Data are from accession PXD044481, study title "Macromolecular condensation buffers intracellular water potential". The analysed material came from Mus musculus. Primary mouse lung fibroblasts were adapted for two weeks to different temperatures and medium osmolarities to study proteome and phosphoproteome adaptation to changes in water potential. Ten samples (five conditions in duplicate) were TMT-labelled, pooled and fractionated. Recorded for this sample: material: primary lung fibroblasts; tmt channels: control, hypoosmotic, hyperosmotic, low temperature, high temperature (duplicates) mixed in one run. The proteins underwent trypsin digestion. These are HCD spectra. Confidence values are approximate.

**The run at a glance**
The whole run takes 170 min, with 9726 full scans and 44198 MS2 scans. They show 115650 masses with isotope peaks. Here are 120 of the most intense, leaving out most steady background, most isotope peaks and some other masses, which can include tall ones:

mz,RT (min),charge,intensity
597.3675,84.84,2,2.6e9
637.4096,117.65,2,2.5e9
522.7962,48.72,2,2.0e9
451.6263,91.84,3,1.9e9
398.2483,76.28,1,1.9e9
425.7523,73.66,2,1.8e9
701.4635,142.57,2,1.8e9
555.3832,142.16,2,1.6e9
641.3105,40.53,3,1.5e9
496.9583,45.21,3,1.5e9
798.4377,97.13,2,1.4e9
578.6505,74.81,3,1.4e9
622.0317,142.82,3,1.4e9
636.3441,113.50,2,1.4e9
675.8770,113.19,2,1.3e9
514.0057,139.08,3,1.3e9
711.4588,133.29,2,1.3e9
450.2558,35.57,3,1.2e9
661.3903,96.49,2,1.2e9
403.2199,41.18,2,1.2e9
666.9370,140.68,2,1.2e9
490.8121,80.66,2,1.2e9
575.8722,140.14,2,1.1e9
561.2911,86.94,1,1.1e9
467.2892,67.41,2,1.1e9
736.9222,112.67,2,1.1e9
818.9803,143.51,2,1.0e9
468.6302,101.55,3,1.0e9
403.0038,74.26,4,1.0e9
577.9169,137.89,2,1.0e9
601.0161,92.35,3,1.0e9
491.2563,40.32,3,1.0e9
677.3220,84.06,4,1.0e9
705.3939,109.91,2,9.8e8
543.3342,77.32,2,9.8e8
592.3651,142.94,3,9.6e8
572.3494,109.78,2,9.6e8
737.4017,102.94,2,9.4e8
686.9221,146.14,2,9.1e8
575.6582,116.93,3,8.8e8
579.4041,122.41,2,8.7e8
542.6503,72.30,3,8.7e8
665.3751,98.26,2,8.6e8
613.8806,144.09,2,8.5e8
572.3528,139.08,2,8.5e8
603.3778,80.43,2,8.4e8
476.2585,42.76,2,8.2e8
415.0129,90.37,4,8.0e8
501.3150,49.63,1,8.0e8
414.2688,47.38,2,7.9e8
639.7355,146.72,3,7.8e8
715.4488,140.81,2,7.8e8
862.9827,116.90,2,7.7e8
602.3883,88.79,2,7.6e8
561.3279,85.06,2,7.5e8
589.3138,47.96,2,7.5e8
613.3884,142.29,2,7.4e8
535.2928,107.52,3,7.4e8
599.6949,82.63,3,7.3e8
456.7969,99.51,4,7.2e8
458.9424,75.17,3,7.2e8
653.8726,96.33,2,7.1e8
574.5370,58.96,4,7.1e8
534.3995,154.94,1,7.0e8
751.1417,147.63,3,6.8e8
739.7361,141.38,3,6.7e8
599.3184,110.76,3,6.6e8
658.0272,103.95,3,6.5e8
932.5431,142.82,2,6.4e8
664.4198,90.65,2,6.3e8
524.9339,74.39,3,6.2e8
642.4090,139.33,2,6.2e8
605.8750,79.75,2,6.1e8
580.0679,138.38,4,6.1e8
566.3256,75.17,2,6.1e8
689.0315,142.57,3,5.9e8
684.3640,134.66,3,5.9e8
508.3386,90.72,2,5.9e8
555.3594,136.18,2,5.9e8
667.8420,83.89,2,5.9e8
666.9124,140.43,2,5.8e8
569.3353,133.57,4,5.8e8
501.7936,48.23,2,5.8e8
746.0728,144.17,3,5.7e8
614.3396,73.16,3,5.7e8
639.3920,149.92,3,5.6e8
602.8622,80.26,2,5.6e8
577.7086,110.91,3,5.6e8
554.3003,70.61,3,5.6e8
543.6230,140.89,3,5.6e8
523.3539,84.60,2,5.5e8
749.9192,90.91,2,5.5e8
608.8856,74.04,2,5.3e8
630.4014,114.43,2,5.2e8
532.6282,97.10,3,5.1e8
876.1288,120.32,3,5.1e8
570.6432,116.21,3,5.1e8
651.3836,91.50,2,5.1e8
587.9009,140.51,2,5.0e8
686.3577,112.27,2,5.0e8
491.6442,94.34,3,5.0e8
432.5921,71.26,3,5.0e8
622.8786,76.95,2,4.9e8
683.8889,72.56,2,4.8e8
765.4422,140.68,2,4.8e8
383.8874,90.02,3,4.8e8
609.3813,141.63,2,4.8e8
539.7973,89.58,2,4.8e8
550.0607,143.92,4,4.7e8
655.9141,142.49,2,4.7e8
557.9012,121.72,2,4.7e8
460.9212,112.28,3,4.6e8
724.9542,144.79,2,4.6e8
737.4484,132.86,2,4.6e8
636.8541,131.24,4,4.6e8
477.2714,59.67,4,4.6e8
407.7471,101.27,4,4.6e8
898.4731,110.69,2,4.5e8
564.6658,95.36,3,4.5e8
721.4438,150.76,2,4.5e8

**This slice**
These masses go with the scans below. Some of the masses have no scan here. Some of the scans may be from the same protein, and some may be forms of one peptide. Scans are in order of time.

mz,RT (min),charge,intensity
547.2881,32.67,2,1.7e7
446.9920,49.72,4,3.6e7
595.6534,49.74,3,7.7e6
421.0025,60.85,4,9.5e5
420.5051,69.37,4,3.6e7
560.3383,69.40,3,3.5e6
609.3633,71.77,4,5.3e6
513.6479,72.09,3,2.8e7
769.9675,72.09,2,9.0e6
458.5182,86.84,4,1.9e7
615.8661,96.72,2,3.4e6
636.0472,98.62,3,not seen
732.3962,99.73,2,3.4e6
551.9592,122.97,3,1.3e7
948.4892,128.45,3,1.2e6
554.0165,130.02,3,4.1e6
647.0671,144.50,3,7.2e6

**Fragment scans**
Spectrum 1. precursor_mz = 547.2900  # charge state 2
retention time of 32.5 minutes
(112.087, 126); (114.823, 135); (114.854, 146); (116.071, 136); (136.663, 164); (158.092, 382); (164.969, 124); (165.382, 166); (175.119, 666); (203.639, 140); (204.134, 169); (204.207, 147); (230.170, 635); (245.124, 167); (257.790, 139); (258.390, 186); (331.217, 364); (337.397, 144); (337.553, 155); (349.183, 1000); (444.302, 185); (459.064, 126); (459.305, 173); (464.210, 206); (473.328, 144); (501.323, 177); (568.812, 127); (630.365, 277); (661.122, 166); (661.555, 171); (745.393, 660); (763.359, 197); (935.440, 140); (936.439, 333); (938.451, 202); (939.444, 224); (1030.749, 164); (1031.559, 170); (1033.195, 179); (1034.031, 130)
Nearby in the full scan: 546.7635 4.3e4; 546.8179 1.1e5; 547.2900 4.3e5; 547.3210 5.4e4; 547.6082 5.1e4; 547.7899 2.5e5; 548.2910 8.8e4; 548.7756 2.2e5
Ion assignments: 175.119 y1+ +R | 349.183 y3+ +SS | 464.210 y4+ +D | 763.359 y7+ +LGE | 331.217 b1+ +[+229.1629]-T | 444.302 b2+ +L | 501.323 b3+ +G | 630.365 b4+ +E | 745.393 b5+ +D | 158.092 y1-NH3+ | 245.124 y2-NH3+ | 473.328 a3+ | 112.087 R-NH3 immonium | 230.170 cleaved tag
Possible identities:
#1 [+229.1629]-TLGEDSSR, almost certain, 99%

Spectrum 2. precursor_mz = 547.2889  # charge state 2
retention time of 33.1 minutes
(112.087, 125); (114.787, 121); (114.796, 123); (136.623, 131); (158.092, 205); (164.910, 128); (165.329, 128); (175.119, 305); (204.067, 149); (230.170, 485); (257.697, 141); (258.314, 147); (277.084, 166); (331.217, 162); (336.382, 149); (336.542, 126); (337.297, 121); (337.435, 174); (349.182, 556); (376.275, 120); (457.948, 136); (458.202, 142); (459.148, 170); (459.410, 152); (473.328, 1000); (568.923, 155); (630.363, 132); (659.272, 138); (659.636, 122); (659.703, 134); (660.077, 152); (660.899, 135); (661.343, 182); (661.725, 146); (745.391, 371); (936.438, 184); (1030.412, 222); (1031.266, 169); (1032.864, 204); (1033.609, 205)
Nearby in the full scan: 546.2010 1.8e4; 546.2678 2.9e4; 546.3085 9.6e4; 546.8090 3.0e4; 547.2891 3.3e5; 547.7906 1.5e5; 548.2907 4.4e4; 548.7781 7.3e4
Same precursor as scan 1. The peaks in common include scan 1's b1+, b4+, b5+, y1+ and y3+.
Ion assignments: 175.119 y1+ +R | 349.182 y3+ +SS | 331.217 b1+ +[+229.1629]-T | 630.363 b4+ +LGE | 745.391 b5+ +D | 158.092 y1-NH3+ | 473.328 a3+ | 112.087 R-NH3 immonium | 230.170 cleaved tag
Possible identities:
#1 [+229.1629]-TLGEDSSR, highly likely, 90%

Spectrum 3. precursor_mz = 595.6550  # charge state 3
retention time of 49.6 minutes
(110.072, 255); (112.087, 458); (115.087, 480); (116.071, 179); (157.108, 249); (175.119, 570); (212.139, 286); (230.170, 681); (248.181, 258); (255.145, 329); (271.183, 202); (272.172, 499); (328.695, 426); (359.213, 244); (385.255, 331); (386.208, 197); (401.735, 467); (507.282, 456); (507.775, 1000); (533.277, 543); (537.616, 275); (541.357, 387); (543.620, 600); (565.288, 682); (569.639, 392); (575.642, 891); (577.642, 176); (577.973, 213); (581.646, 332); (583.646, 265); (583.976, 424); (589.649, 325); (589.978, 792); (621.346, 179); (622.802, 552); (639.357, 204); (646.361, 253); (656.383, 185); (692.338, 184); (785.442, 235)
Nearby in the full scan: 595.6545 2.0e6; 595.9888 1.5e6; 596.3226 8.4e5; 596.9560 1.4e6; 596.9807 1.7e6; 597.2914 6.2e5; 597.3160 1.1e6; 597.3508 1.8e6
Ion assignments: 175.119 y1+ +R | 272.172 y2+ +P | 385.255 y3+ +I | 541.357 y4+ +R | 271.183 y4++ | 656.383 y5+ +D | 328.695 y5++ | 386.208 y6++ +D | 359.213 b1+ +[+229.1629]-E | 533.277 b3+ +SS | 646.361 b4+ +L | 401.735 b5++ +R | 507.775 b7++ +PD | 565.288 b8++ +D | 622.802 b9++ +D | 157.108 y1-H2O+ | 255.145 y2-NH3+ | 639.357 y5-NH3+ | 785.442 b5-NH3+ | 692.338 b10-NH3++ | 589.649 parent-H2O+++ | 589.978 parent-NH3+++ | 112.087 R-NH3 immonium | 230.170 cleaved tag
Possible identities:
#1 [+229.1629]-ESSLRPDDDRIPR, almost certain, 99%

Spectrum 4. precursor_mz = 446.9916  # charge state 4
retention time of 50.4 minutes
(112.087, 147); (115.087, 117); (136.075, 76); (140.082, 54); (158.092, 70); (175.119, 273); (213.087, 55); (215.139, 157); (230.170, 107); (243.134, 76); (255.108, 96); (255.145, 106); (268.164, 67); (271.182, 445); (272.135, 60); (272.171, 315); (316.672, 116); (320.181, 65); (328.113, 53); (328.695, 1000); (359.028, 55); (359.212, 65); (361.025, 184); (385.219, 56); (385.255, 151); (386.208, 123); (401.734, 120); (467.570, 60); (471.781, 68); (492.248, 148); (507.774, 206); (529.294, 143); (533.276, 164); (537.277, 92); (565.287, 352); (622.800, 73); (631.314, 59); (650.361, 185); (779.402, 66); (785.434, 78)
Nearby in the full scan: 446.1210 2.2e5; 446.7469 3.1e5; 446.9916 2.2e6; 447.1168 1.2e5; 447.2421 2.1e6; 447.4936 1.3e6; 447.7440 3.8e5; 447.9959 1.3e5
The same neutral mass as scan 3, in a different charge state. Shared peaks include that scan's b8++, b9++, y1+, y2+, y3+, y4++, y5++ and y6++.
Ion assignments: 175.119 y1+ +R | 272.171 y2+ +P | 385.255 y3+ +I | 271.182 y4++ +R | 328.695 y5++ +D | 386.208 y6++ +D | 492.248 y8++ +PD | 359.212 b1+ +[+229.1629]-E | 533.276 b3+ +SS | 401.734 b5++ +LR | 507.774 b7++ +PD | 565.287 b8++ +D | 622.800 b9++ +D | 467.570 b10+++ +R | 158.092 y1-NH3+ | 255.145 y2-NH3+ | 320.181 y5-NH3++ | 785.434 b5-NH3+ | 213.087 PD internal | 272.135 DR internal | 328.113 PDD internal | 385.219 DRI internal | 112.087 R-NH3 immonium | 230.170 cleaved tag
Possible identities:
#1 [+229.1629]-ESSLRPDDDRIPR, almost certain, 99%

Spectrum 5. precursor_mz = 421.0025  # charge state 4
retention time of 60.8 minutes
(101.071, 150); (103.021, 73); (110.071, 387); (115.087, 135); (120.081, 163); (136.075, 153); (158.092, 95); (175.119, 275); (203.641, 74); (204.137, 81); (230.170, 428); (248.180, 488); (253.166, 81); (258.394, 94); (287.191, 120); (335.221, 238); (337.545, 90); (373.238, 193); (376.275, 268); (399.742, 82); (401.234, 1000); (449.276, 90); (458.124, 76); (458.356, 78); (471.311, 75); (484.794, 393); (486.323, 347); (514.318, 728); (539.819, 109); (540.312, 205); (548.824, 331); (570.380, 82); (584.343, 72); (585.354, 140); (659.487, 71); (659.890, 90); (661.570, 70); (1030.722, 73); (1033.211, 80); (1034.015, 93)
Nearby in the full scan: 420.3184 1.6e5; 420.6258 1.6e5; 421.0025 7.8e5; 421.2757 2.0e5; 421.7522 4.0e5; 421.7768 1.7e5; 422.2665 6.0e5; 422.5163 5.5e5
Ion assignments: 376.275 y1+ +K[+229.1629] | 335.221 y3++ +HR | 399.742 y4++ +E | 449.276 y5++ +V | 484.794 y6++ +A | 548.824 y7++ +Q | 584.343 y8++ +A | 287.191 b1+ +[+229.1629]-G | 401.234 b2+ +N | 514.318 b3+ +L | 585.354 b4+ +A | 539.819 y7-H2O++ | 540.312 y7-NH3++ | 373.238 a2+ | 486.323 a3+ | 101.071 Q immonium | 110.071 H immonium | 230.170 cleaved tag
Possible identities:
#1 [+229.1629]-GNLAQAVEHRK[+229.1629], almost certain, 99%

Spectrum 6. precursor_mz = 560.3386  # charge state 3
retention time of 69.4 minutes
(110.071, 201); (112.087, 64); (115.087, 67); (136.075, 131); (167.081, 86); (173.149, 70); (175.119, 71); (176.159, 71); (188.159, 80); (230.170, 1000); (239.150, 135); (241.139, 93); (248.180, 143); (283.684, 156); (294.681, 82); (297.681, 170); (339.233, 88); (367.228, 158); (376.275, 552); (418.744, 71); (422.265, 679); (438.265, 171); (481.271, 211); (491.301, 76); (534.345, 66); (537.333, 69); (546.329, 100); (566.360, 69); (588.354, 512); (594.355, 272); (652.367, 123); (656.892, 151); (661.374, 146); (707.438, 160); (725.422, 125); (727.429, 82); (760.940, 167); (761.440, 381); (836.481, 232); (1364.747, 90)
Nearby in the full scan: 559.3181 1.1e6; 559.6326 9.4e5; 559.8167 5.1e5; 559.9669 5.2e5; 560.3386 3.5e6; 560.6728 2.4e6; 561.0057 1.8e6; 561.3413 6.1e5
Ion assignments: 376.275 y1+ +K[+229.1629] | 491.301 y2+ +D | 588.354 y3+ +P | 294.681 y3++ | 422.265 y5++ +VR | 656.892 y9++ | 438.265 y9+++ | 367.228 b1+ +[+229.1629]-H | 481.271 b2+ +N | 241.139 b2++ | 594.355 b3+ +L | 297.681 b3++ | 707.438 b4+ +I | 836.481 b5+ +E | 418.744 b5++ | 546.329 b7++ +VR | 652.367 b9++ +PD | 727.429 y4-NH3+ | 339.233 a1+ | 566.360 a3+ | 110.071 H immonium | 112.087 R-NH3 immonium | 230.170 cleaved tag
Possible identities:
#1 [+229.1629]-HNLIEVRPDK[+229.1629], almost certain, 99%

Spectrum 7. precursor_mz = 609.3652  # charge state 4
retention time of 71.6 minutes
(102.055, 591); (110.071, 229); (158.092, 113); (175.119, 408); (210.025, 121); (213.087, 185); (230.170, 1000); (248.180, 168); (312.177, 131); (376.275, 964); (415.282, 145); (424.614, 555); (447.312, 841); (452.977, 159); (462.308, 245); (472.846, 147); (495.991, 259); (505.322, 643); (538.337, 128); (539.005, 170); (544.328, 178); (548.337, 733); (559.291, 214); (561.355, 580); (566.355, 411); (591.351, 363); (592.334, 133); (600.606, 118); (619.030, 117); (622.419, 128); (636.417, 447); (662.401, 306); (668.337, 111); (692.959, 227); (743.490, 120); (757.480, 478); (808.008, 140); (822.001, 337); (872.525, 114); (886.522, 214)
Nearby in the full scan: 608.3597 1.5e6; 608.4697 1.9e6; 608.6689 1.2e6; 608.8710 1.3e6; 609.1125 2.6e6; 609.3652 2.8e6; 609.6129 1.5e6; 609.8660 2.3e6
Ion assignments: 376.275 y1+ +K[+229.1629] | 447.312 y2+ +A | 561.355 y3+ +N | 662.401 y4+ +T | 472.846 b2++ +[+229.1629]-K[+229.1629]K[+229.1629] | 636.417 b5++ +PTE | 424.614 b5+++ | 692.959 b6++ +L | 462.308 b6+++ | 757.480 b7++ +E | 505.322 b7+++ | 822.001 b8++ +E | 548.337 b8+++ | 886.522 b9++ +E | 591.351 b9+++ | 544.328 y3-NH3+ | 102.055 E immonium | 230.170 cleaved tag
Possible identities:
#1 [+229.1629]-K[+229.1629]K[+229.1629]PTELEEETNAK[+229.1629] isolated at M+1, almost certain, 99%

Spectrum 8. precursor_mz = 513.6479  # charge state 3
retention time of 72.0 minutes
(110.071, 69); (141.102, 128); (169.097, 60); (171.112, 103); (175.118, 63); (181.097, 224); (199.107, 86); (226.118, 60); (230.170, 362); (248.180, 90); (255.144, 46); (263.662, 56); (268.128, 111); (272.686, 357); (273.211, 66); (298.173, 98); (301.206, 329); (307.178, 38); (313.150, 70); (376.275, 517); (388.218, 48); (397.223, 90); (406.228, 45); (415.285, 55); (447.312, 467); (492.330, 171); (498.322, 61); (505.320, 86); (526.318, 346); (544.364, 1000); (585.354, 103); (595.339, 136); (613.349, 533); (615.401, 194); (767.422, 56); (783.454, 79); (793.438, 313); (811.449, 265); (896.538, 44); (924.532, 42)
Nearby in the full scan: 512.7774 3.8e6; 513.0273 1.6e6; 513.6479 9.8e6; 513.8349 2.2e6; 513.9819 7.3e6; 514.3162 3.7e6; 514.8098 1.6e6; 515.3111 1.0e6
Ion assignments: 376.275 y1+ +K[+229.1629] | 447.312 y2+ +A | 544.364 y3+ +P | 272.686 y3++ | 615.401 y4+ +A | 301.206 b1+ +[+229.1629]-A | 526.318 b3+ +PQ | 613.349 b4+ +S | 811.449 b6+ +PT | 924.532 b7+ +L | 595.339 b4-H2O+ | 793.438 b6-H2O+ | 273.211 a1+ | 498.322 a3+ | 585.354 a4+ | 783.454 a6+ | 896.538 a7+ | 141.102 AP-CO internal | 169.097 AP internal | 171.112 PT-CO internal | 181.097 PT-H2O internal | 199.107 PT internal | 226.118 PQ internal | 313.150 PQS internal | 230.170 cleaved tag
Possible identities:
#1 [+229.1629]-APQSPTLAPAK[+229.1629], almost certain, 99%

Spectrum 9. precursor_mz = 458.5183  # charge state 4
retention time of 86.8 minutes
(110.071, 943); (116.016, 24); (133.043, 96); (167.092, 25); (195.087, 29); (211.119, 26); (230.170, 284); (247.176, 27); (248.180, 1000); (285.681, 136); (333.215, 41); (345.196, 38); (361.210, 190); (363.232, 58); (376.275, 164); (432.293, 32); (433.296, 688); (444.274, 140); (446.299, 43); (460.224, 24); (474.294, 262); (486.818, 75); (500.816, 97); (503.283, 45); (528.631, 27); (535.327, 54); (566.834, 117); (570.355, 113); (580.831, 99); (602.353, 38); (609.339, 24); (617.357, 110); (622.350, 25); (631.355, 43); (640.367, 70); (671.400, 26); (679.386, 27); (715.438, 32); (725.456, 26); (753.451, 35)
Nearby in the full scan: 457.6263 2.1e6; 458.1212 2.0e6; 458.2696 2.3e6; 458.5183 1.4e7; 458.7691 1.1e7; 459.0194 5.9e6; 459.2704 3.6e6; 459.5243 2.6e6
Ion assignments: nothing assigned
Possible identities: unidentified

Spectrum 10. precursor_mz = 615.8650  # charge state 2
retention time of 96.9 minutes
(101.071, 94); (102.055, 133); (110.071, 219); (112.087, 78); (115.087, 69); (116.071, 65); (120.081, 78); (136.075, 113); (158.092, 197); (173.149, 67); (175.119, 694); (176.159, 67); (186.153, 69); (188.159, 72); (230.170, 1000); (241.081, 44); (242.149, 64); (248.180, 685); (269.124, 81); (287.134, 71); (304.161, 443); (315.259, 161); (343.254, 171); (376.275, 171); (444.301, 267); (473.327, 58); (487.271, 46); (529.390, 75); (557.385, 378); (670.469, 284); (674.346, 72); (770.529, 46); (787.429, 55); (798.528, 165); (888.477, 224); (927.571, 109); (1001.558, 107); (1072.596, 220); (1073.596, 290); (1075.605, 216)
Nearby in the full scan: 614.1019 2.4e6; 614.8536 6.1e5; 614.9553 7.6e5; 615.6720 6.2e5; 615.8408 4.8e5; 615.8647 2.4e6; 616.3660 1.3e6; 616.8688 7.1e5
Ion assignments: 175.119 y1+ +R | 304.161 y2+ +E | 674.346 y5+ +LQE | 787.429 y6+ +I | 888.477 y7+ +T | 343.254 b1+ +[+229.1629]-L | 444.301 b2+ +T | 557.385 b3+ +I | 670.469 b4+ +L | 798.528 b5+ +Q | 927.571 b6+ +E | 158.092 y1-NH3+ | 287.134 y2-NH3+ | 315.259 a1+ | 529.390 a3+ | 770.529 a5+ | 242.149 LQ internal | 101.071 Q immonium | 102.055 E immonium | 112.087 R-NH3 immonium | 230.170 cleaved tag
Possible identities:
#1 [+229.1629]-LTILQEER, almost certain, 99%

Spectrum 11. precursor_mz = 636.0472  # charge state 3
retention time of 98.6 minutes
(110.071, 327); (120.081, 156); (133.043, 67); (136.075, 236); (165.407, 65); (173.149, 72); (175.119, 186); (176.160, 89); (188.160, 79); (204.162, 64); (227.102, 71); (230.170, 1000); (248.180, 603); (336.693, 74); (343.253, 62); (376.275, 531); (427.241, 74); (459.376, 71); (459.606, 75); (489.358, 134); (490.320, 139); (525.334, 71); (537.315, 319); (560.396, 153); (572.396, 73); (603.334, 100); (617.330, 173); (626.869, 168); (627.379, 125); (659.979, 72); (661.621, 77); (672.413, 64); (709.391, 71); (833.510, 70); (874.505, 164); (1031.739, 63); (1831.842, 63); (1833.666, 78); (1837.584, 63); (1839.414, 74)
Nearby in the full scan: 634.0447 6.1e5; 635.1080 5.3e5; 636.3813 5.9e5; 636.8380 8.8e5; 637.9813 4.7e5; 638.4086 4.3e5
Ion assignments: 376.275 y1+ +K[+229.1629] | 489.358 y2+ +L | 560.396 y3+ +A | 833.510 y5+ +C[+57.0215]I | 343.253 b1+ +[+229.1629]-L | 537.315 b5++ | 617.330 b6++ +C[+57.0215] | 709.391 b8++ +IA | 133.043 C(cam) immonium | 230.170 cleaved tag
Possible identities:
#1 [+229.1629]-LK[+229.1629]EEN[+0.9840]C[+57.0215]IALK[+229.1629], highly likely, 95%

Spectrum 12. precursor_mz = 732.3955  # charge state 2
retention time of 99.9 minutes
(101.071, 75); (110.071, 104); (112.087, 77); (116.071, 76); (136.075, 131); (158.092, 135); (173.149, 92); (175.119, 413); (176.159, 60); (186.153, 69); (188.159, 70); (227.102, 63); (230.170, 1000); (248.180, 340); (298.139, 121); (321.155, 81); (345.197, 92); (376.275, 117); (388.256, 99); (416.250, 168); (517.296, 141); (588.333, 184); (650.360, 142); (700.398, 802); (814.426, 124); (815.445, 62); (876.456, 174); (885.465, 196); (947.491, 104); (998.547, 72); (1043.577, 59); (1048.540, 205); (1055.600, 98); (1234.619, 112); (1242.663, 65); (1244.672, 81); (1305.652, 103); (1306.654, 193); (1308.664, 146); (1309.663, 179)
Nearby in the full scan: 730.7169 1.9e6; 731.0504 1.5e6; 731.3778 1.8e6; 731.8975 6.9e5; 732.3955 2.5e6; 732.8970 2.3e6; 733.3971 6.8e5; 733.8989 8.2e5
Ion assignments: 175.119 y1+ +R | 650.360 y5+ | 876.456 y7+ +PE | 947.491 y8+ +A | 1048.540 y9+ +T | 416.250 b1+ +[+229.1629]-W | 517.296 b2+ +T | 588.333 b3+ +A | 814.426 b5+ +PE | 885.465 b6+ +A | 998.547 b7+ +I | 158.092 y1-NH3+ | 321.155 y2-NH3+ | 388.256 a1+ | 298.139 APE internal | 101.071 Q immonium | 112.087 R-NH3 immonium | 136.075 Y immonium | 230.170 cleaved tag
Possible identities:
#1 [+229.1629]-WTAPEAIQYR, almost certain, 99%

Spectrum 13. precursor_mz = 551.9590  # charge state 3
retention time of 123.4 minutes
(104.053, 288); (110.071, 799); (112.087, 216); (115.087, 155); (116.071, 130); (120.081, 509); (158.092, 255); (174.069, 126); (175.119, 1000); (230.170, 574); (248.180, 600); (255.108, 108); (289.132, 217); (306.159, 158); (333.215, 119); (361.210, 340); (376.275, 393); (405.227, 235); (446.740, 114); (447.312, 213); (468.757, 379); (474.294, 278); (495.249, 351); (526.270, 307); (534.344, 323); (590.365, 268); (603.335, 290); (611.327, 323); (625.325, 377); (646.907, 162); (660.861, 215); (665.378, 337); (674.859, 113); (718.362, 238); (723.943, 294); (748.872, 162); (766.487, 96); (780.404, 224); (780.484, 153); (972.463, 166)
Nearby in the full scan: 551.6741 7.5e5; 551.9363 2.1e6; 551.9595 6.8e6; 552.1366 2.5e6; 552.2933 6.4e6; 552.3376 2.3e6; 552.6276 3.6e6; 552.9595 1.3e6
Ion assignments: 175.119 y1+ +R | 306.159 y2+ +M | 405.227 y3+ +V | 665.378 y5+ +LF | 780.404 y6+ +D | 468.757 y7++ +R | 526.270 y8++ +D | 361.210 b1+ +[+229.1629]-M | 474.294 b2+ +L | 603.335 b3+ +E | 718.362 b4+ +D | 495.249 b6++ +RD | 625.325 b8++ +LF | 674.859 b9++ +V | 158.092 y1-NH3+ | 289.132 y2-NH3+ | 972.463 b6-NH3+ | 333.215 a1+ | 104.053 M immonium | 112.087 R-NH3 immonium | 120.081 F immonium | 230.170 cleaved tag
Possible identities:
#1 [+229.1629]-MLEDRDLFVMR, almost certain, 99%

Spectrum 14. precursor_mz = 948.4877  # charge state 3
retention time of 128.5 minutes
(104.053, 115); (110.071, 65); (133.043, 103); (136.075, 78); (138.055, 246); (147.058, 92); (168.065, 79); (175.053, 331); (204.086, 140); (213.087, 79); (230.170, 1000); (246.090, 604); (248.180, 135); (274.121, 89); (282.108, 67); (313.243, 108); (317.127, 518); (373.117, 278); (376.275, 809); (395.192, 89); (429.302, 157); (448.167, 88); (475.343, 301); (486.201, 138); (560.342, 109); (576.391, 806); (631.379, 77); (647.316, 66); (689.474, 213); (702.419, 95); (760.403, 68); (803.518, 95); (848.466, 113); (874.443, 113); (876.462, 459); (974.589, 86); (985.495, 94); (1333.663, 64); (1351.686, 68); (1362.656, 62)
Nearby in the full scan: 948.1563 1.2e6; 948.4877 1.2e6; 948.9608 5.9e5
Ion assignments: 376.275 y1+ +K[+229.1629] | 985.495 y6+ | 647.316 b5+ | 760.403 b6+ +I | 874.443 b7+ +N | 133.043 C(cam) immonium | 136.075 Y immonium | 230.170 cleaved tag
Possible identities:
#1 [+229.1629]-SGDASINVTN[+0.9840]LQLSDIGTYQC[+57.0215]K[+229.1629], less likely, 35%
#2 [+229.1629]-SGDASINVTNLQ[+0.9840]LSDIGTYQC[+57.0215]K[+229.1629], less likely, 10%
#3 [+229.1629]-SGDASINVTNLQLSDIGTYQC[+57.0215]K[+229.1629] isolated at M+1, less likely, 5%
A deamidated peptide is hard to tell from a heavier isotope of the unmodified one.

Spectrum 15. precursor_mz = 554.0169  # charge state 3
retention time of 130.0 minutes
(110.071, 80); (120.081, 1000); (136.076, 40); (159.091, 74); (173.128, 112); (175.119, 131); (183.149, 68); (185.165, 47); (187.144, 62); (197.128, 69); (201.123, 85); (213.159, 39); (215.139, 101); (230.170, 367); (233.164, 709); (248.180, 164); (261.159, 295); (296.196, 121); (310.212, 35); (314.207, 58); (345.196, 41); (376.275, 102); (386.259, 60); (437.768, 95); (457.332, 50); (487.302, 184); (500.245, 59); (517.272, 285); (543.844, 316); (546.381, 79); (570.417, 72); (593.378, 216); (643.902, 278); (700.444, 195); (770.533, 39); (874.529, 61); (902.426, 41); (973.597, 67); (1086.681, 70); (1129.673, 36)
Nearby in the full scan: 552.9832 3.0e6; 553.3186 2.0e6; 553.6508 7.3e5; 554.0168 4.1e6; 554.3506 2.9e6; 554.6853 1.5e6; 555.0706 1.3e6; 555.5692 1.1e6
Ion assignments: 175.119 y1+ +R | 517.272 y5+ | 874.529 y6+ +K[+229.1629] | 437.768 y6++ | 973.597 y7+ +V | 487.302 y7++ | 1086.681 y8+ +L | 543.844 y8++ | 593.378 y9++ +V | 643.902 y10++ +T | 700.444 y11++ +L | 261.159 b2+ +FL | 500.245 y5-NH3+ | 233.164 a2+ | 173.128 TV-CO internal | 185.165 VL-CO internal | 187.144 LT-CO internal | 197.128 LT-H2O internal | 201.123 TV internal | 213.159 VL internal | 215.139 LT internal | 296.196 LTV-H2O internal | 314.207 LTV internal | 457.332 VK[+229.1629] internal | 570.417 LVK[+229.1629] internal | 120.081 F immonium | 230.170 cleaved tag
Possible identities:
#1 FLLTVLVK[+229.1629]PSGTR, almost certain, 99%

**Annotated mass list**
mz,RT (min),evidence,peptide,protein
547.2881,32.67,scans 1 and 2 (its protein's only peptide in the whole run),[+229.1629]-TLGEDSSR,Serpinb6b (rests on one peptide)
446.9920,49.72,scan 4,[+229.1629]-ESSLRPDDDRIPR,Eif3a
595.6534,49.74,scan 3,[+229.1629]-ESSLRPDDDRIPR,Eif3a
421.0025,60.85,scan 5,[+229.1629]-GNLAQAVEHRK[+229.1629],Golgb1
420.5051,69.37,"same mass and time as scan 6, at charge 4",[+229.1629]-HNLIEVRPDK[+229.1629],Sqor
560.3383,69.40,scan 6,[+229.1629]-HNLIEVRPDK[+229.1629],Sqor
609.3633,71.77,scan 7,[+229.1629]-K[+229.1629]K[+229.1629]PTELEEETNAK[+229.1629] isolated at M+1,Golgb1
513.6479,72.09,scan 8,[+229.1629]-APQSPTLAPAK[+229.1629],Cxadr
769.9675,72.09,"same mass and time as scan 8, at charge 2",[+229.1629]-APQSPTLAPAK[+229.1629],Cxadr
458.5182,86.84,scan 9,no label,-
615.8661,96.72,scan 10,[+229.1629]-LTILQEER,Golgb1
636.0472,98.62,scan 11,[+229.1629]-LK[+229.1629]EEN[+0.9840]C[+57.0215]IALK[+229.1629],Golgb1
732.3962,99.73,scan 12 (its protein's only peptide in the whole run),[+229.1629]-WTAPEAIQYR,Epha7 (or a close relative) (rests on one peptide)
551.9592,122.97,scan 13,[+229.1629]-MLEDRDLFVMR,Eif3a
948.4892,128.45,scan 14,[+229.1629]-SGDASINVTN[+0.9840]LQLSDIGTYQC[+57.0215]K[+229.1629] (only a guess),"Cxadr, if the peptide is right"
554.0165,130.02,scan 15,FLLTVLVK[+229.1629]PSGTR,Cxadr
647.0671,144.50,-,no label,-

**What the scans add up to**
- Scans 3, 4 and 13: 2 peptides of Eukaryotic translation initiation factor 3 subunit A (Eif3a, P23116). These scans cover residues 753-763 and 947-959 of its 1344 residues.
- Scans 5, 7, 10 and 11: 4 peptides of Golgb1 protein (Golgb1, B2RWW2). These scans cover residues 1455-1467, 1530-1537, 2049-2059 and 2216-2225 of its 3238 residues.
- Scans 8 and 15: 2 peptides of Coxsackievirus and adenovirus receptor homolog (Cxadr, P97792). These scans cover residues 133-145 and 329-339 of its 365 residues. Scan 14 may belong here too.